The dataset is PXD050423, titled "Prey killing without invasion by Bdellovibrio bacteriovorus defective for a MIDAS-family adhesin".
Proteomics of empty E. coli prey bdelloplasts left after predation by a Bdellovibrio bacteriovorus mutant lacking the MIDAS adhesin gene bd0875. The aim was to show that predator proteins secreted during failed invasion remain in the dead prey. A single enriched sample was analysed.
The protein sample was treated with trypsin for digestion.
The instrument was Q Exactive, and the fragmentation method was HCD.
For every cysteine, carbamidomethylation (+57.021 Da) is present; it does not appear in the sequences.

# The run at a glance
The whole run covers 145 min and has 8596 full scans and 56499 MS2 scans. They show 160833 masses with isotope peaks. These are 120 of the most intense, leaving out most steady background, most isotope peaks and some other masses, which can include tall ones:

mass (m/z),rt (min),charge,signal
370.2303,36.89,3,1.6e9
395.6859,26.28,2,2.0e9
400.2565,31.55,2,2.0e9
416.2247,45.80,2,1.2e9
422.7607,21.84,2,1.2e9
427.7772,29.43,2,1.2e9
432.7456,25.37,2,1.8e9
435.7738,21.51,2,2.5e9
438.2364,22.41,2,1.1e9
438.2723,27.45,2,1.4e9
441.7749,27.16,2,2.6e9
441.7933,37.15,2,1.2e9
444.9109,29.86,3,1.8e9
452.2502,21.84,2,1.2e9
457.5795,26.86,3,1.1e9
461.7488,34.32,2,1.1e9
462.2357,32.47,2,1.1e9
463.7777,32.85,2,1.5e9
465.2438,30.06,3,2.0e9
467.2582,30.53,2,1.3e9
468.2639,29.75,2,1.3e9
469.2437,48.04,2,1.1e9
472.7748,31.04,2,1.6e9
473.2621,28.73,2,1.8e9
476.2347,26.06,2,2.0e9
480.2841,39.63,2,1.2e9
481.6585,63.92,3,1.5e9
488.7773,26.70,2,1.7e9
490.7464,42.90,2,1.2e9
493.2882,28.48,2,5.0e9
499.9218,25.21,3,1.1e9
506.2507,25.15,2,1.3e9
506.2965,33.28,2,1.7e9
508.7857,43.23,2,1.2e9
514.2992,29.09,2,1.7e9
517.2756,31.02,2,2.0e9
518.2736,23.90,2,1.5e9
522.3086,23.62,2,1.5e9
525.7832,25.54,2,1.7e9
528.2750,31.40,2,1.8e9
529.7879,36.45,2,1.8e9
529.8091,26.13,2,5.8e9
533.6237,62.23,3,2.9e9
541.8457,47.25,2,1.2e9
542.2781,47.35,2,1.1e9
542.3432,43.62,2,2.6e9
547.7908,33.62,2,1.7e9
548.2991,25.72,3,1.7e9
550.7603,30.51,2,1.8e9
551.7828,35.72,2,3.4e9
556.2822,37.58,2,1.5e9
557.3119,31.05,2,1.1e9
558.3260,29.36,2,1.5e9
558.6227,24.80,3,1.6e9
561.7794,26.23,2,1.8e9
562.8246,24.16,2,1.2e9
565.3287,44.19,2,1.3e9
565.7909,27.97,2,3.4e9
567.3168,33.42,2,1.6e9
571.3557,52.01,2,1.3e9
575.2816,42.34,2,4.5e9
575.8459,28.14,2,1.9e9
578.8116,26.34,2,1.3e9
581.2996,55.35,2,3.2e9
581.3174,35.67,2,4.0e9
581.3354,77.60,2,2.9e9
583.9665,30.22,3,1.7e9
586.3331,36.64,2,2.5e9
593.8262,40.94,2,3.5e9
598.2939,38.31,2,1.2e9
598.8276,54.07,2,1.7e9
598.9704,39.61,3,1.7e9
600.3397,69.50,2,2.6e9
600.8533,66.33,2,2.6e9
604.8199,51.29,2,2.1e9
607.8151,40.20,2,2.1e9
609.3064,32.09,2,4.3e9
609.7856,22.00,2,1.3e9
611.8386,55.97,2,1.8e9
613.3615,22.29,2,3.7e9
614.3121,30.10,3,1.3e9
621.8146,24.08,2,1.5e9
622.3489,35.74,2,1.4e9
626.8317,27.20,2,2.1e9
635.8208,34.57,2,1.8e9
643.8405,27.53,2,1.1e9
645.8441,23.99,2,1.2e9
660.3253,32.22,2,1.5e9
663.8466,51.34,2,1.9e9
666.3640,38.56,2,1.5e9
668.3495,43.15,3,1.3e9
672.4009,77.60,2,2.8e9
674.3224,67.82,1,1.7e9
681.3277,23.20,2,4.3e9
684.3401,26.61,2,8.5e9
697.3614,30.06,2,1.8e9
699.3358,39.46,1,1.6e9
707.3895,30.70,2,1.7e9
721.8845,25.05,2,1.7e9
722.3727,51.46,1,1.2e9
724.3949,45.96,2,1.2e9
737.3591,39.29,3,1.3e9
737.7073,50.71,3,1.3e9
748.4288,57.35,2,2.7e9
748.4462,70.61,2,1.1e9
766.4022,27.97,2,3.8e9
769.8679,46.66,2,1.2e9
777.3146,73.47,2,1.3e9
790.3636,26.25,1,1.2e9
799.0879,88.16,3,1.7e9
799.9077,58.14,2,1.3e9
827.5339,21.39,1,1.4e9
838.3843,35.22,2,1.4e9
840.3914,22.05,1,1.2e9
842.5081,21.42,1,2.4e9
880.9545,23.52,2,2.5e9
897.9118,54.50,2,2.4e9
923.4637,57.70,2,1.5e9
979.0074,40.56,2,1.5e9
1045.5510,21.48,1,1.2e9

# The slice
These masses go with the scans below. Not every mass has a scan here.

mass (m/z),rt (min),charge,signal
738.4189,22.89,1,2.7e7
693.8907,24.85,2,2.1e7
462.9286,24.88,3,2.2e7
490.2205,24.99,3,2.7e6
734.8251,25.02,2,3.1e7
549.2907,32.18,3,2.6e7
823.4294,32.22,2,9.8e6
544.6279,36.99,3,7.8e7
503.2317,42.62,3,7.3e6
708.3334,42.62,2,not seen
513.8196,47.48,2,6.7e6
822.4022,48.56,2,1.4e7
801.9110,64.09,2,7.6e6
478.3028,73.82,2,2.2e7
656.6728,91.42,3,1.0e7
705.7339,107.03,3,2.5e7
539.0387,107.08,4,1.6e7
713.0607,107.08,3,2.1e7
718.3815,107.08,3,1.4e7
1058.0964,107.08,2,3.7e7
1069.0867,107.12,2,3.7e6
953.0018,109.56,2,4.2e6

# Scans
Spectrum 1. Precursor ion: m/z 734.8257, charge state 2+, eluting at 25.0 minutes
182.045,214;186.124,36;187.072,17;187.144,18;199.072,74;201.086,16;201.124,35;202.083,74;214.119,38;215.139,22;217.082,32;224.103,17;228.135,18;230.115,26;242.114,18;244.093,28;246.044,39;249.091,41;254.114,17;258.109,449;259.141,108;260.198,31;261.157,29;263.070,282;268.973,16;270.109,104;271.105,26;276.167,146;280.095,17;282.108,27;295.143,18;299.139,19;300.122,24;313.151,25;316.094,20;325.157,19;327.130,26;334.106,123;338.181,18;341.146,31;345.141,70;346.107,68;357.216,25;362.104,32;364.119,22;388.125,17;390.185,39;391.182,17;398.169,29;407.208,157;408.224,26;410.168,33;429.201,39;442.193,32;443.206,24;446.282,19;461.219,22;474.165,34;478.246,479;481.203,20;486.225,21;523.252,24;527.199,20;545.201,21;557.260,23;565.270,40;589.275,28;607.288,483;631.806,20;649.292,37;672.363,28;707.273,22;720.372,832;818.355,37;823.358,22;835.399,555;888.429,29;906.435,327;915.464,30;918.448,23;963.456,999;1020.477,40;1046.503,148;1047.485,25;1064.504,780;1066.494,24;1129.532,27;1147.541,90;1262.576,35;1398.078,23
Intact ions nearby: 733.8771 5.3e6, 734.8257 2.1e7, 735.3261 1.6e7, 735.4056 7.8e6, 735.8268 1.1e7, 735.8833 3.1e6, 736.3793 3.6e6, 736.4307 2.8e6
Matches: {"AADM(ox)TGADIEAMTR": "99%"}
Peaks accounted for:
AD internal: 187.072
EA internal: 201.086
a3: 230.115
GAD internal: 244.093
M(ox)T internal: 249.091
b3: 258.109
y2-NH3: 259.141
DM(ox) internal: 263.070
y2: 276.167
ADM(ox) internal: 334.106
b4-CH4SO: 341.146
TGAD internal: 345.141
DM(ox)T-H2O internal: 346.107
DM(ox)T internal: 364.119
y3-NH3: 390.185
y3: 407.208
ADIE internal: 429.201
b5-CH4SO: 442.193
y4-NH3: 461.219
y4: 478.246
b6-H2O: 545.201
y5-H2O: 589.275
y5: 607.288
y6: 720.372
y7: 835.399
y8-H2O: 888.429
y8: 906.435
y9: 963.456
y10-H2O: 1046.503
y10-NH3: 1047.485
y10: 1064.504
y11-CH4SO: 1147.541
y12-CH4SO: 1262.576

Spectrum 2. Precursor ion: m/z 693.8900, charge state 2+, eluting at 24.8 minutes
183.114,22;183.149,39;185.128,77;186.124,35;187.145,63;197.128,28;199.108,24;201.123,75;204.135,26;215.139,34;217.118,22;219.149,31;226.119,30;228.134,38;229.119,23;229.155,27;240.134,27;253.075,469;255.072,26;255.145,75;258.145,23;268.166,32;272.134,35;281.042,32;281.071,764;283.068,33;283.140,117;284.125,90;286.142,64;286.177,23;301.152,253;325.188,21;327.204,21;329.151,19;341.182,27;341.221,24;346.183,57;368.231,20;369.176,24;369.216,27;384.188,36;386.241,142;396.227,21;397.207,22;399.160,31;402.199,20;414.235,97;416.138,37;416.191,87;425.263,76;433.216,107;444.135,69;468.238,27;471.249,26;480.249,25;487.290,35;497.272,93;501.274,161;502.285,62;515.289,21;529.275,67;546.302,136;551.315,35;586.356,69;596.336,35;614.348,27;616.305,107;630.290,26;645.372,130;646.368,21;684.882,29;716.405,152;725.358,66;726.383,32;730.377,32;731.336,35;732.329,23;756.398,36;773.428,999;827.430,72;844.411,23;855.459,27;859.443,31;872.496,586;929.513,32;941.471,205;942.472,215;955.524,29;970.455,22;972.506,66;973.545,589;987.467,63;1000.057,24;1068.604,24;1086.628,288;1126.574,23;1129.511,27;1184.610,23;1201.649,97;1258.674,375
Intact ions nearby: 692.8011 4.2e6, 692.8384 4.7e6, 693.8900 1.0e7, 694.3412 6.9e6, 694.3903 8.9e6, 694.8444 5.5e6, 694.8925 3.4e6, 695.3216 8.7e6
Matches: {"KGDLTVGAVLSGNR": "99%"}
Peaks accounted for:
TV-H2O internal: 183.114
b2: 186.124
LT-CO internal: 187.145
LT-H2O internal: 197.128
TV internal: 201.123
LT internal: 215.139
VGA internal: 228.134
DL internal: 229.119
TVG-H2O internal: 240.134
TVG internal: 258.145
y2-NH3: 272.134
b3-H2O: 283.140
b3-NH3: 284.125
GDL internal: 286.142
b3: 301.152
VGAV internal: 327.204
GAVL internal: 341.221
y3: 346.183
a4: 386.241
b4-H2O: 396.227
b4-NH3: 397.207
b4: 414.235
y4-NH3: 416.191
y4: 433.216
a5: 487.290
b5-H2O: 497.272
b5: 515.289
y5-NH3: 529.275
y5: 546.302
a6: 586.356
b6-H2O: 596.336
b6: 614.348
y6: 645.372
precursor-H2O²⁺: 684.882
y7: 716.405
y8-NH3: 756.398
y8: 773.428
y9: 872.496
y10-H2O: 955.524
y10: 973.545
y11: 1086.628
y12: 1201.649
y13: 1258.674

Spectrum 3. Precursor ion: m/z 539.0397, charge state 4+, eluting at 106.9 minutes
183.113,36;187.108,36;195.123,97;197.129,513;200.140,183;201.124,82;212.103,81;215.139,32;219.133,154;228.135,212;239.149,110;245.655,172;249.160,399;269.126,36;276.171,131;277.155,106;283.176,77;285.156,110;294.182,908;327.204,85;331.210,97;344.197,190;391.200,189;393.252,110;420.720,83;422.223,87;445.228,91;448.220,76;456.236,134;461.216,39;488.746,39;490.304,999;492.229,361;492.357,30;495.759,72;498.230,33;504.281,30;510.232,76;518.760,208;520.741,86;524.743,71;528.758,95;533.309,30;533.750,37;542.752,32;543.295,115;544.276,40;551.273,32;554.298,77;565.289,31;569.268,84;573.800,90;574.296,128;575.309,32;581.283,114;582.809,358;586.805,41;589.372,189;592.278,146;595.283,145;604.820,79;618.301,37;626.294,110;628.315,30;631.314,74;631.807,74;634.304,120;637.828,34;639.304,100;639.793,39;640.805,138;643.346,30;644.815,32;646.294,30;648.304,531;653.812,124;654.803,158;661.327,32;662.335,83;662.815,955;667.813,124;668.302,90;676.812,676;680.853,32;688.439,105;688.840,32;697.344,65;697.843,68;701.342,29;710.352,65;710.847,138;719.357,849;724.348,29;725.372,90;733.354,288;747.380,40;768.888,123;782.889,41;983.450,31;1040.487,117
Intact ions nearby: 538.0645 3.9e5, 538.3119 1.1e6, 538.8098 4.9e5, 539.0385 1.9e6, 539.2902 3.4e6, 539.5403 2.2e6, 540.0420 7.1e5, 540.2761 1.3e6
Matches: {"YINIGVAVDTPNGLVVPVFK with a calcium ion in place of two protons (+37.947 Da); the site is not settled": "90%"}
Peaks accounted for:
y3²⁺: 197.129
GVA internal: 228.135
y4²⁺: 245.655
a2: 249.160
PNG internal: 269.126
y2-H2O: 276.171
b2: 277.155
NIG internal: 285.156
y2: 294.182
GVAV internal: 327.204
PVF internal: 344.197
b3: 391.200
y3: 393.252
y4: 490.304
b4: 504.281
b5-H2O: 543.295
b5-NH3: 544.276
y5: 589.372
b6-NH3: 643.346
y12²⁺: 662.335
y6: 688.439
y14²⁺: 747.380
b9: 983.450

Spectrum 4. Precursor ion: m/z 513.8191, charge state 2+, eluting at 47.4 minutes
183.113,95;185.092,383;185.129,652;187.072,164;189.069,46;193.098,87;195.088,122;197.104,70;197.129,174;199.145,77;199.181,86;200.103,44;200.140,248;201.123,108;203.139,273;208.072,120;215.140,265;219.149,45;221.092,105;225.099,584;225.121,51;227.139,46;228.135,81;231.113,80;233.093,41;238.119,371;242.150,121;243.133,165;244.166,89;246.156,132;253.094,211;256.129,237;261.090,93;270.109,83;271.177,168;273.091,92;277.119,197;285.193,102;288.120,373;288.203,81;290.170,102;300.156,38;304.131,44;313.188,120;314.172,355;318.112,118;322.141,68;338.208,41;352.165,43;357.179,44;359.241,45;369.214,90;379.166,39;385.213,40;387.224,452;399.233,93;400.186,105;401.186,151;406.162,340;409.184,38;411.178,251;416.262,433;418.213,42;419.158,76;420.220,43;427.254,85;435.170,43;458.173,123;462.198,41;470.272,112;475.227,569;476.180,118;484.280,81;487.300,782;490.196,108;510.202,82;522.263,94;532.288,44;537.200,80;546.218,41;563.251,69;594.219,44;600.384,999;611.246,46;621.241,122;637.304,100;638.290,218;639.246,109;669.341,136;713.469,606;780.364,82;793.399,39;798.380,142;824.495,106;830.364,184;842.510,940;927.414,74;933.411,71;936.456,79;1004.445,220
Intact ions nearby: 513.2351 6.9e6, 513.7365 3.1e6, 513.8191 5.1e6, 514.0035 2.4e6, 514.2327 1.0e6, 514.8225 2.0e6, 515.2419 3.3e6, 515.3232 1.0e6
Matches: {"AIEIIAGALR": "99%"}
Peaks accounted for:
b2: 185.129
AGA internal: 200.103
IAG internal: 242.150
y2-NH3: 271.177
y2: 288.203
IAGA internal: 313.188
b3: 314.172
y3: 359.241
y4-NH3: 399.233
y4: 416.262
b4: 427.254
y5-NH3: 470.272
y5: 487.300
y6: 600.384
y7: 713.469
y8-H2O: 824.495
y8: 842.510

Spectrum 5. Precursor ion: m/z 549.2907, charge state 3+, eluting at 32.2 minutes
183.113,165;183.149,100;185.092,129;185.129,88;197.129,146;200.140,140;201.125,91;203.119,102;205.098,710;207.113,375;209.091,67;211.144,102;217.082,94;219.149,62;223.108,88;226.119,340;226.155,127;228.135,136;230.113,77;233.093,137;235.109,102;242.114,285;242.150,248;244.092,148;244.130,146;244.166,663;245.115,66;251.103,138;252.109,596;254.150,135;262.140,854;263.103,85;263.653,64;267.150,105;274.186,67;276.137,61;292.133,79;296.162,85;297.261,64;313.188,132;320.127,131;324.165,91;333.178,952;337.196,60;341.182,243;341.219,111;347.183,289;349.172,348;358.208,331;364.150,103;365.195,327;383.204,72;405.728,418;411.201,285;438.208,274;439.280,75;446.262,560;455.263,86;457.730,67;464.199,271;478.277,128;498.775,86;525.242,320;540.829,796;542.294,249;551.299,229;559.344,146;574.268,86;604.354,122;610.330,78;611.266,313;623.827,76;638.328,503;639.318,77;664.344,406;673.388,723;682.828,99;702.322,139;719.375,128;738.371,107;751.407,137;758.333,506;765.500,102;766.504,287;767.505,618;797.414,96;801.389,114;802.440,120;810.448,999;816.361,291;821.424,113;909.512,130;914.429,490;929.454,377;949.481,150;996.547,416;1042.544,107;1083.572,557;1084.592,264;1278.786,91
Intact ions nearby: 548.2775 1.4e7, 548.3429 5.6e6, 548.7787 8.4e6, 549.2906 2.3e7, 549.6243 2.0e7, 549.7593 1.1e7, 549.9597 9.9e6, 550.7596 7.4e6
Matches: {"SALGAYSSVHNIIADK": "99%"}
Peaks accounted for:
ALG internal: 242.150
y2-H2O: 244.130
a3: 244.166
y2-NH3: 245.115
b3-H2O: 254.150
y2: 262.140
ALGA internal: 313.188
SVH internal: 324.165
y3: 333.178
y6²⁺: 337.196
NII internal: 341.219
HNI internal: 365.195
y7²⁺: 405.728
SSVH internal: 411.201
SVHN internal: 438.208
y4: 446.262
y8²⁺: 455.263
HNII internal: 478.277
y9²⁺: 498.775
y10²⁺: 542.294
y5: 559.344
y11²⁺: 623.827
y6: 673.388
y7: 810.448
y8: 909.512
y9: 996.547
y10: 1083.572

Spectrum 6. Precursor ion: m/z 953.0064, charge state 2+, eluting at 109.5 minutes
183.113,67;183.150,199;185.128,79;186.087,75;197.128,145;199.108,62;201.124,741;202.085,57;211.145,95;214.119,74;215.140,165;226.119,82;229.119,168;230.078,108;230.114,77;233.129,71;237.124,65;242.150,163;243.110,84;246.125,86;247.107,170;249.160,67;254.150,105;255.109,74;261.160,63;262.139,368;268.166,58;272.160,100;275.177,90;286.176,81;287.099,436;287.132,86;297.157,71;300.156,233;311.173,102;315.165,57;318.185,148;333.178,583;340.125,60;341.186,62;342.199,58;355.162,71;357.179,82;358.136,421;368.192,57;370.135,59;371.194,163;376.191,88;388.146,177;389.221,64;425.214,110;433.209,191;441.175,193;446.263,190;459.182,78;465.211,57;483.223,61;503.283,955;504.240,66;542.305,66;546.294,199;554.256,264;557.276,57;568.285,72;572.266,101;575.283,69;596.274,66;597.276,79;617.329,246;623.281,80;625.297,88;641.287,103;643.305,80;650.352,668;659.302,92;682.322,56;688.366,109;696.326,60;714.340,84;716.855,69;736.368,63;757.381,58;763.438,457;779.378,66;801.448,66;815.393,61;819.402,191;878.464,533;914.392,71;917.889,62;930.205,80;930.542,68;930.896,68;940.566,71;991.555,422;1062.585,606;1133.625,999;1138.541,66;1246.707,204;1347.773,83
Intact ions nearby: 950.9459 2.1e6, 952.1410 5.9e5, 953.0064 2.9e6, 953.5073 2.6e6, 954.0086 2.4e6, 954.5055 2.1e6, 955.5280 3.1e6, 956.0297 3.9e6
Matches: {"SIAGGGDTLAAIDLFGIADK": "99%"}
Peaks accounted for:
b2-H2O: 183.113
IA internal: 185.128
AGG internal: 186.087
TL-H2O internal: 197.128
b2: 201.124
TL internal: 215.140
ID internal: 229.119
GGD internal: 230.078
IAG internal: 242.150
AGGG internal: 243.110
b3-H2O: 254.150
LF internal: 261.160
y2: 262.139
TLA-H2O internal: 268.166
b3: 272.160
TLA internal: 286.176
GGGD internal: 287.099
AID internal: 300.156
b4-H2O: 311.173
y3-H2O: 315.165
LFG internal: 318.185
y3: 333.178
GIAD internal: 357.179
b5-H2O: 368.192
AAID internal: 371.194
FGIA internal: 389.221
b6-H2O: 425.214
DLFG internal: 433.209
y4: 446.263
y5: 503.283
b8-H2O: 641.287
y6: 650.352
b8: 659.302
y7: 763.438
y8: 878.464
y9: 991.555
y10: 1062.585
y11: 1133.625
y12: 1246.707

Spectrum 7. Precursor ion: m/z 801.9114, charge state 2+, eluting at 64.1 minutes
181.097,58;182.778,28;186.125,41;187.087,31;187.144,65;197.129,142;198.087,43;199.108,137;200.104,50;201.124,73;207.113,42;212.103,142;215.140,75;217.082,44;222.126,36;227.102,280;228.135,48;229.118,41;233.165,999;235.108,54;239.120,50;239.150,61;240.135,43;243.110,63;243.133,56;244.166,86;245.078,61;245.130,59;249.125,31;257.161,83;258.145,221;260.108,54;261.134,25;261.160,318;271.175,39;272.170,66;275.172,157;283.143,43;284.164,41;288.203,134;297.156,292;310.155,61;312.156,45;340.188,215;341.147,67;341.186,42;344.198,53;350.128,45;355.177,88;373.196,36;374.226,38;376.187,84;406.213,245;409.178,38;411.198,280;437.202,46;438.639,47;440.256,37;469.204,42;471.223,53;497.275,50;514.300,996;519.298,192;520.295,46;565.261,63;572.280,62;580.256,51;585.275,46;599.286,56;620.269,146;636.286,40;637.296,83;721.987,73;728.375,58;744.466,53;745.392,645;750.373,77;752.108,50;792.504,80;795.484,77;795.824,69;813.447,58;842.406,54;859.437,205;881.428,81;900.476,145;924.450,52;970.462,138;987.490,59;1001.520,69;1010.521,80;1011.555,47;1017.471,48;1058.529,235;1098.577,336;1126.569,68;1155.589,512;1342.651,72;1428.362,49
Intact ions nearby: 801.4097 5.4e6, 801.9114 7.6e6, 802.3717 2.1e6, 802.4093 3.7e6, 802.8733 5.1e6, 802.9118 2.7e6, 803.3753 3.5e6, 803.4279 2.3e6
Matches: {"LFDEPTSALDPELR": "90%"}
Peaks accounted for:
a2: 233.165
b2: 261.160
y2-NH3: 271.175
y2: 288.203
PEL internal: 340.188
b3: 376.187
y4-NH3: 497.275
y4: 514.300
y7: 813.447
y8: 900.476
y9: 1001.520
y10: 1098.577
y12: 1342.651

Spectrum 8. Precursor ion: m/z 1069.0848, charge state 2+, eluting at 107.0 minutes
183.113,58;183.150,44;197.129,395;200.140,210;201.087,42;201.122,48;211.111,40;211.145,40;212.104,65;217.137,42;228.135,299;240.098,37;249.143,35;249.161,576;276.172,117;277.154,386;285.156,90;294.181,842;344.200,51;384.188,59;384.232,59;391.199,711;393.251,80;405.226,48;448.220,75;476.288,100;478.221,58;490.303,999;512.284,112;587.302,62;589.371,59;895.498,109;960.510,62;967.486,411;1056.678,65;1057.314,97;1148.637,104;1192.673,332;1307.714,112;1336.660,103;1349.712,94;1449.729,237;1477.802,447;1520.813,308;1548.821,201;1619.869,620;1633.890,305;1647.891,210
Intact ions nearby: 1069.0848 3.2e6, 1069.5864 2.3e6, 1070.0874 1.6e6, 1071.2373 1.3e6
Compared with scan 3, this peptide measures about 15.97 Da lighter. Recurring here: that scan's b2, b3, y2, y3, y4 and y5. Shifted by that mass: scan 3's b9 to 967.486.
Matches: {"YINIGVAVDTPNGLVVPVFK, carrying a sodium ion in place of a proton (+21.982 Da) at an undetermined site": "90%"}
Peaks accounted for:
VP internal: 197.129
IN-CO internal: 200.140
PN internal: 212.104
IN internal: 228.135
a2: 249.161
y2-H2O: 276.172
b2: 277.154
NIG internal: 285.156
y2: 294.181
PVF internal: 344.200
b3: 391.199
y3: 393.251
y4: 490.303
y5: 589.371
b9: 967.486
y12: 1307.714
b13: 1336.660
b14: 1449.729
y14: 1477.802
a15: 1520.813
b15: 1548.821
a16: 1619.869
y16: 1633.890
b16: 1647.891

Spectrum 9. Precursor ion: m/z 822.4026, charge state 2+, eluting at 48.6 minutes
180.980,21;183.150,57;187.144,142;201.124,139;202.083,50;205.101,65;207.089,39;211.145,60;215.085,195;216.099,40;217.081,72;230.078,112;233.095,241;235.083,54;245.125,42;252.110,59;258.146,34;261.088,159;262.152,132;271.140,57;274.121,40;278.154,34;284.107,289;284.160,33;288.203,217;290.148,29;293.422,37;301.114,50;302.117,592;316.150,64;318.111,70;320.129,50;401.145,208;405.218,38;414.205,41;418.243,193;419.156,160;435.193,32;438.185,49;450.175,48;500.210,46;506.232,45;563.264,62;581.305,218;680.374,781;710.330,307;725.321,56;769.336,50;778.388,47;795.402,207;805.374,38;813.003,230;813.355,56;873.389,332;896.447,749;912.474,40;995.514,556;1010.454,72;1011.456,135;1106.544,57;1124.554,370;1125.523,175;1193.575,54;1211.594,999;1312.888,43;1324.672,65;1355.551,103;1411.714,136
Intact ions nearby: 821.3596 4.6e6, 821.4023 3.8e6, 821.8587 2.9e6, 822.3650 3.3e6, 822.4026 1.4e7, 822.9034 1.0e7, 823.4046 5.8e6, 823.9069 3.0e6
Matches: {"MTSISEVTDVYGVSR": "99%"}
Peaks accounted for:
SI internal: 201.124
a2: 205.101
b2-H2O: 215.085
SE internal: 217.081
b2: 233.095
y2-NH3: 245.125
y2: 262.152
b3-H2O: 302.117
SEV internal: 316.150
b3: 320.129
y4: 418.243
y5: 581.305
y6: 680.374
y7: 795.402
y8: 896.447
y9: 995.514
y10-H2O: 1106.544
y10: 1124.554
y11-H2O: 1193.575
y11: 1211.594
y12: 1324.672
y13: 1411.714

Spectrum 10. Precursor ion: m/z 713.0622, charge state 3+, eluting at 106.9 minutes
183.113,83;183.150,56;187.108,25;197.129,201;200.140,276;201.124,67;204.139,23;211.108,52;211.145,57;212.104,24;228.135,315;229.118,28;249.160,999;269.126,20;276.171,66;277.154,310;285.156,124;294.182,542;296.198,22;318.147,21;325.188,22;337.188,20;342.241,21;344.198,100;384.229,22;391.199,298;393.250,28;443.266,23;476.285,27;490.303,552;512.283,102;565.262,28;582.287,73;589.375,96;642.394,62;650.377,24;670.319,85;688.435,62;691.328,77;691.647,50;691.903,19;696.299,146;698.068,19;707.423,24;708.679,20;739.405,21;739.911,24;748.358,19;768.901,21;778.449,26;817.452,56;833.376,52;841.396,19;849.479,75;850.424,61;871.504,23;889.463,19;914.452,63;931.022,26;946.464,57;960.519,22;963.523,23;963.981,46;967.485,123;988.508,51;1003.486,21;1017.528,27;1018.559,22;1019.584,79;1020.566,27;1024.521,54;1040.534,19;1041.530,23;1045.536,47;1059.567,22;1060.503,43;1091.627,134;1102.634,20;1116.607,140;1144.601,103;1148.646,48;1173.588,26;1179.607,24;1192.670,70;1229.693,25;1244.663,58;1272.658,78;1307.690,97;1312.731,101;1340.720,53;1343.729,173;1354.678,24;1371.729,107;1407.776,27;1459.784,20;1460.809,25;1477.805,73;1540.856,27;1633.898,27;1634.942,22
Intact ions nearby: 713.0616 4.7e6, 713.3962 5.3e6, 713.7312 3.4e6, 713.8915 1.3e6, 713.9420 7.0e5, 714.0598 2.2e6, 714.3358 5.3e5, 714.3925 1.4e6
The same neutral mass as scan 8, in a different charge state and at about the same time. Recurring here: that scan's b9, y2, y3, y4, y5, y12, y14 and y16.
Matches: {"YINIGVAVDTPNGLVVPVFK with a sodium ion in place of a proton (+21.982 Da) (unlocalised)": "90%"}
Peaks accounted for:
y3²⁺: 197.129
IN-CO internal: 200.140
PN internal: 212.104
IN internal: 228.135
a2: 249.160
PNG internal: 269.126
y2-H2O: 276.171
b2: 277.154
NIG internal: 285.156
y2: 294.182
VVP internal: 296.198
PVF internal: 344.198
b3: 391.199
y3: 393.250
VPVF internal: 443.266
y4: 490.303
y5: 589.375
y6: 688.435
y14²⁺: 739.405
y14²⁺+i: 739.911
y16²⁺: 817.452
y18²⁺: 931.022
b9: 967.485
y12: 1307.690
y14-H2O: 1459.784
y14: 1477.805
y16: 1633.898

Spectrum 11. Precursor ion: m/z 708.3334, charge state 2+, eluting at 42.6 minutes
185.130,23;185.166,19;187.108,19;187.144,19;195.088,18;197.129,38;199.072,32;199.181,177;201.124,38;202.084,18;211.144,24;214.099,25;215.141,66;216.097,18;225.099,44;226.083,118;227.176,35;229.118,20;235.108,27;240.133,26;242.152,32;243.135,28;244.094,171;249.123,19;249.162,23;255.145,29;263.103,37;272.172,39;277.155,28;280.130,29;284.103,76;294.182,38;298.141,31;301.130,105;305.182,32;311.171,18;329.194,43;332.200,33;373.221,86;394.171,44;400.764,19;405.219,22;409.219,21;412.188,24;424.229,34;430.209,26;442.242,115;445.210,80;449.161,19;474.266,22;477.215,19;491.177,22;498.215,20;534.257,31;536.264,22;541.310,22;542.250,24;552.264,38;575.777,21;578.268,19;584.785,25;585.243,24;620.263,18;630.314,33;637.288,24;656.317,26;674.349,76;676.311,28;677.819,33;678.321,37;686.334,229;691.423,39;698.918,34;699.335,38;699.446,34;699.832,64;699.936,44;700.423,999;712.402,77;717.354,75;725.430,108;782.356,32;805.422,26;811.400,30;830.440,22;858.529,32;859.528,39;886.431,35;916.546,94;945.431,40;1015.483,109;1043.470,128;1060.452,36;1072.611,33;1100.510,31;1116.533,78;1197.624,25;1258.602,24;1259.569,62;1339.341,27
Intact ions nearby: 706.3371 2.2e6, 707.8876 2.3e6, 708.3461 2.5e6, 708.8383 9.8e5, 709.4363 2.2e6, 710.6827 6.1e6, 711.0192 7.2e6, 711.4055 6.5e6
Matches: {"LLEDYTEEEFK": "75%"}
Peaks accounted for:
a2: 199.181
b2: 227.176
y2-NH3: 277.155
y2: 294.182
y3-H2O: 405.219
y4-H2O: 534.257
y4: 552.264
precursor-H2O²⁺: 699.335
precursor-NH3²⁺: 699.832
b6-H2O: 717.354
y6: 782.356
y7: 945.431
y8: 1060.452

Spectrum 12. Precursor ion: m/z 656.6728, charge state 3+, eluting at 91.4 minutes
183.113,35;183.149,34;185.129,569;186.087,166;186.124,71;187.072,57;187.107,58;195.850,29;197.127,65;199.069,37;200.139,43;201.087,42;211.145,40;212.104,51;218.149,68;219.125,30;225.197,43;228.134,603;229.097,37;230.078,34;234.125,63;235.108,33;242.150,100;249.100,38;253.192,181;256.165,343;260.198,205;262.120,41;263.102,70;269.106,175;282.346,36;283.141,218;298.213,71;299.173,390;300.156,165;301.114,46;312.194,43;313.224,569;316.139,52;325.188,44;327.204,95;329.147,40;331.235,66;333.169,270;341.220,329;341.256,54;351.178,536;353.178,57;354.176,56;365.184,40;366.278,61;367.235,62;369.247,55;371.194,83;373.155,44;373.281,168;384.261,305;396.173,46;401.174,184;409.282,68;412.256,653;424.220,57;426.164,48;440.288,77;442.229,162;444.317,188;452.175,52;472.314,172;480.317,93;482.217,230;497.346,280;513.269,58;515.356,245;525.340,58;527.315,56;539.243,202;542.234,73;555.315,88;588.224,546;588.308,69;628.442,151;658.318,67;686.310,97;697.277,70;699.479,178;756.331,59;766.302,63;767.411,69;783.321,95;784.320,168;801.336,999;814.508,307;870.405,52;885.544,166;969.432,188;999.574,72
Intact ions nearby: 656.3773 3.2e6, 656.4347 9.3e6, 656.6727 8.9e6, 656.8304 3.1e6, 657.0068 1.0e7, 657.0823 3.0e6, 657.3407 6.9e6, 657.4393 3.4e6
Matches: {"NVHMGFDPANADALAALLK": "99%"}
Peaks accounted for:
a2: 186.124
ALA internal: 256.165
y2: 260.198
PAN internal: 283.141
ALL internal: 298.213
DAL internal: 300.156
NAD internal: 301.114
ALAA internal: 327.204
b3-H2O: 333.169
b3: 351.178
PANA internal: 354.176
ADAL internal: 371.194
y3: 373.281
b7²⁺: 401.174
y4: 444.317
b4: 482.217
y5: 515.356
b5: 539.243
b10²⁺: 542.234
y6: 628.442
a6: 658.318
b6: 686.310
y7: 699.479
b7-H2O: 783.321
b7-NH3: 784.320
b7: 801.336
y8: 814.508
y9: 885.544
b9: 969.432
y10: 999.574

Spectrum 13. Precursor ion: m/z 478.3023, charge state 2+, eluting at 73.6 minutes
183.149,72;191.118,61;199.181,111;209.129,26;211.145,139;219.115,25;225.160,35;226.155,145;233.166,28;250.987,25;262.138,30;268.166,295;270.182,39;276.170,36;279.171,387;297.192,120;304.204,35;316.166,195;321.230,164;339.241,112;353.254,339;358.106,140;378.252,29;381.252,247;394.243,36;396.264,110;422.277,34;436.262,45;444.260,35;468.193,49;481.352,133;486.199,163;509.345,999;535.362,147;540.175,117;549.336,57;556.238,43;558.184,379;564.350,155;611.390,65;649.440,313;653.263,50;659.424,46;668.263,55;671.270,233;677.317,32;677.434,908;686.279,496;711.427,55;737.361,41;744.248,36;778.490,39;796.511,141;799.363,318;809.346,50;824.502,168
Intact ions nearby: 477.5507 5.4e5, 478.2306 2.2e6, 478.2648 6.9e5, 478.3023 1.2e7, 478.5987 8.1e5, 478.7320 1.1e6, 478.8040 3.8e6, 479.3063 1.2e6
Matches: {"KPLGIPAFL": "50%", "KPIGIPAFL": "50%"}
Mass alone cannot separate the I and L versions.
Peaks accounted for (best match):
b2-NH3: 209.129
b2: 226.155
PLG internal: 268.166
y2: 279.171
PAF internal: 316.166
b3-H2O: 321.230
b3: 339.241
b4-H2O: 378.252
PLGI internal: 381.252
b4: 396.264
a5: 481.352
b5: 509.345
PLGIPA internal: 549.336
a7: 649.440
b7-H2O: 659.424
b7: 677.434
a8: 796.511
b8: 824.502

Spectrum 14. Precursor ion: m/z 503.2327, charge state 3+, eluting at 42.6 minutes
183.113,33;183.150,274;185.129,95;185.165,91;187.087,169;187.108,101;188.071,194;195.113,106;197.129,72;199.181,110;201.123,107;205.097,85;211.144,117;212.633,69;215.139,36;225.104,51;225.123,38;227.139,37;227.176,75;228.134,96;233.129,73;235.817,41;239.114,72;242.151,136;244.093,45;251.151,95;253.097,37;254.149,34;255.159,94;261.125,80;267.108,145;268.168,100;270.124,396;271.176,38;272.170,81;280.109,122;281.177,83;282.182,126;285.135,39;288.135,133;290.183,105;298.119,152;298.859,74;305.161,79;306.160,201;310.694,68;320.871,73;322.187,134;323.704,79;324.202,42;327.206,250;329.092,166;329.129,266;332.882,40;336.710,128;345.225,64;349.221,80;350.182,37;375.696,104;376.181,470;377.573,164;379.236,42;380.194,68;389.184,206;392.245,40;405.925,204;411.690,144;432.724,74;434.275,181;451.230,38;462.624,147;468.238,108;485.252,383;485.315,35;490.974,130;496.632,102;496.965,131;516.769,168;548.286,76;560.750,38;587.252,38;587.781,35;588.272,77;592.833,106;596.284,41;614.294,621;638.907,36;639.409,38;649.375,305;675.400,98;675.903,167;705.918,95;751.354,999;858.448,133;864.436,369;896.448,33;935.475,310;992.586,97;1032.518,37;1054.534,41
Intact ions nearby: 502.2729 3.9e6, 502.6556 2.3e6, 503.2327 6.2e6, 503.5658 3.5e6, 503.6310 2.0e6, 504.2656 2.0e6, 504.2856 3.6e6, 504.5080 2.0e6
Matches: {"EWCPAIHEYFR": "99%"}
Peaks accounted for:
PAI internal: 282.182
a2: 288.135
b2-H2O: 298.119
y2-NH3: 305.161
y2: 322.187
CPA internal: 329.129
y5²⁺: 376.181
IHE internal: 380.194
y6²⁺: 432.724
AIHE internal: 451.230
y7²⁺: 468.238
y3: 485.252
y8²⁺: 516.769
PAIHE internal: 548.286
y9-H2O²⁺: 587.781
y9-NH3²⁺: 588.272
y4-H2O: 596.284
y4: 614.294
y5: 751.354
y6: 864.436
y7: 935.475
y8: 1032.518

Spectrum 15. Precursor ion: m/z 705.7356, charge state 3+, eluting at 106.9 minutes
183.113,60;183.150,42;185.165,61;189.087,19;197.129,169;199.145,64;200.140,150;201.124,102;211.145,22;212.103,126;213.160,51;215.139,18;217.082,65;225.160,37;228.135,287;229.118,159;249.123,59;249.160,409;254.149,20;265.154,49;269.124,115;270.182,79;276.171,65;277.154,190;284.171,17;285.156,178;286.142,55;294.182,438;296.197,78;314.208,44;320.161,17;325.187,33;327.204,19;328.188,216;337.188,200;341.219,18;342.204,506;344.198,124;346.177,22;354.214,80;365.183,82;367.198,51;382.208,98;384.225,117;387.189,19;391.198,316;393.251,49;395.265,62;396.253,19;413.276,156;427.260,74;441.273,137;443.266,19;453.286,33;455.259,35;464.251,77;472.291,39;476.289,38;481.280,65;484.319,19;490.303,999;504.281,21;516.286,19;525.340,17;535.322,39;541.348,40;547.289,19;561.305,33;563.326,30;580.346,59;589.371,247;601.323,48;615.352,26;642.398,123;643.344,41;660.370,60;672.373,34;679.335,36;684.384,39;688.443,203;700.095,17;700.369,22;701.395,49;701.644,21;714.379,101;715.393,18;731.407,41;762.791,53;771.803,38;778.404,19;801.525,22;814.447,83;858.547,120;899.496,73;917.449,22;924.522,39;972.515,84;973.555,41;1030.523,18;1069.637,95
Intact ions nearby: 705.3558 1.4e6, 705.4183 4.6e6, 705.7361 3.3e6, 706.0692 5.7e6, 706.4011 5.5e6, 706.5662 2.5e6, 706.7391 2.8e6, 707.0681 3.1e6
Relative to scan 8, the neutral mass is about 21.97 Da lighter. Shared peaks include that scan's b2, b3, y2, y3, y4 and y5.
Matches: {"YINIGVAVDTPNGLVVPVFK": "99%"}
Peaks accounted for:
y3²⁺: 197.129
GVA internal: 228.135
a2: 249.160
PNG internal: 269.124
IGV internal: 270.182
y2-H2O: 276.171
b2: 277.154
NIG internal: 285.156
AVD internal: 286.142
y2: 294.182
VVP internal: 296.197
GVAV internal: 327.204
INI internal: 341.219
PVF internal: 344.198
PNGL internal: 382.208
NIGV internal: 384.225
AVDT internal: 387.189
b3: 391.198
y3: 393.251
VVPV internal: 395.265
VPVF internal: 443.266
y4-H2O: 472.291
a4: 476.289
PNGLV internal: 481.280
y4: 490.303
b4: 504.281
y10²⁺: 535.322
b5: 561.305
PNGLVV internal: 580.346
y5: 589.371
b6-NH3: 643.344
b6: 660.370
y13-NH3²⁺: 684.384
y6: 688.443
b7-NH3: 714.379
b7: 731.407
y7: 801.525
y8: 858.547
y10: 1069.637

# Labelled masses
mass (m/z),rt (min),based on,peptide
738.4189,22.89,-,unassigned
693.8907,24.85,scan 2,KGDLTVGAVLSGNR
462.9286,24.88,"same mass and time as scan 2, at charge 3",KGDLTVGAVLSGNR
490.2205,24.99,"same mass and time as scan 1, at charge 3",AADM(ox)TGADIEAMTR
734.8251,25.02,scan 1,AADM(ox)TGADIEAMTR
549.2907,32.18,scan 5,SALGAYSSVHNIIADK
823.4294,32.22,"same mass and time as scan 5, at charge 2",SALGAYSSVHNIIADK
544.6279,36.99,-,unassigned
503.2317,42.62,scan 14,EWCPAIHEYFR
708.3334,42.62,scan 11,LLEDYTEEEFK (uncertain)
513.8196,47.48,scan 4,AIEIIAGALR
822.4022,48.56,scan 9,MTSISEVTDVYGVSR
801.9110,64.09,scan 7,LFDEPTSALDPELR
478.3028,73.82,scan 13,KPLGIPAFL (I or L uncertain)
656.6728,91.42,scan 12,NVHMGFDPANADALAALLK
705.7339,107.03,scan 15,YINIGVAVDTPNGLVVPVFK
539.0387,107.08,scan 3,YINIGVAVDTPNGLVVPVFK with a calcium ion in place of two protons (+37.947 Da) (unlocalised)
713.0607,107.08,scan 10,YINIGVAVDTPNGLVVPVFK with a sodium ion in place of a proton (+21.982 Da) (unlocalised)
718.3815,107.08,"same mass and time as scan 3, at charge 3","YINIGVAVDTPNGLVVPVFK, carrying a calcium ion in place of two protons (+37.947 Da) at an undetermined site"
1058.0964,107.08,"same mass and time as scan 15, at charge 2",YINIGVAVDTPNGLVVPVFK
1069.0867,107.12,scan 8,"YINIGVAVDTPNGLVVPVFK and a sodium ion in place of a proton (+21.982 Da), position not fixed by the fragments"
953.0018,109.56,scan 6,SIAGGGDTLAAIDLFGIADK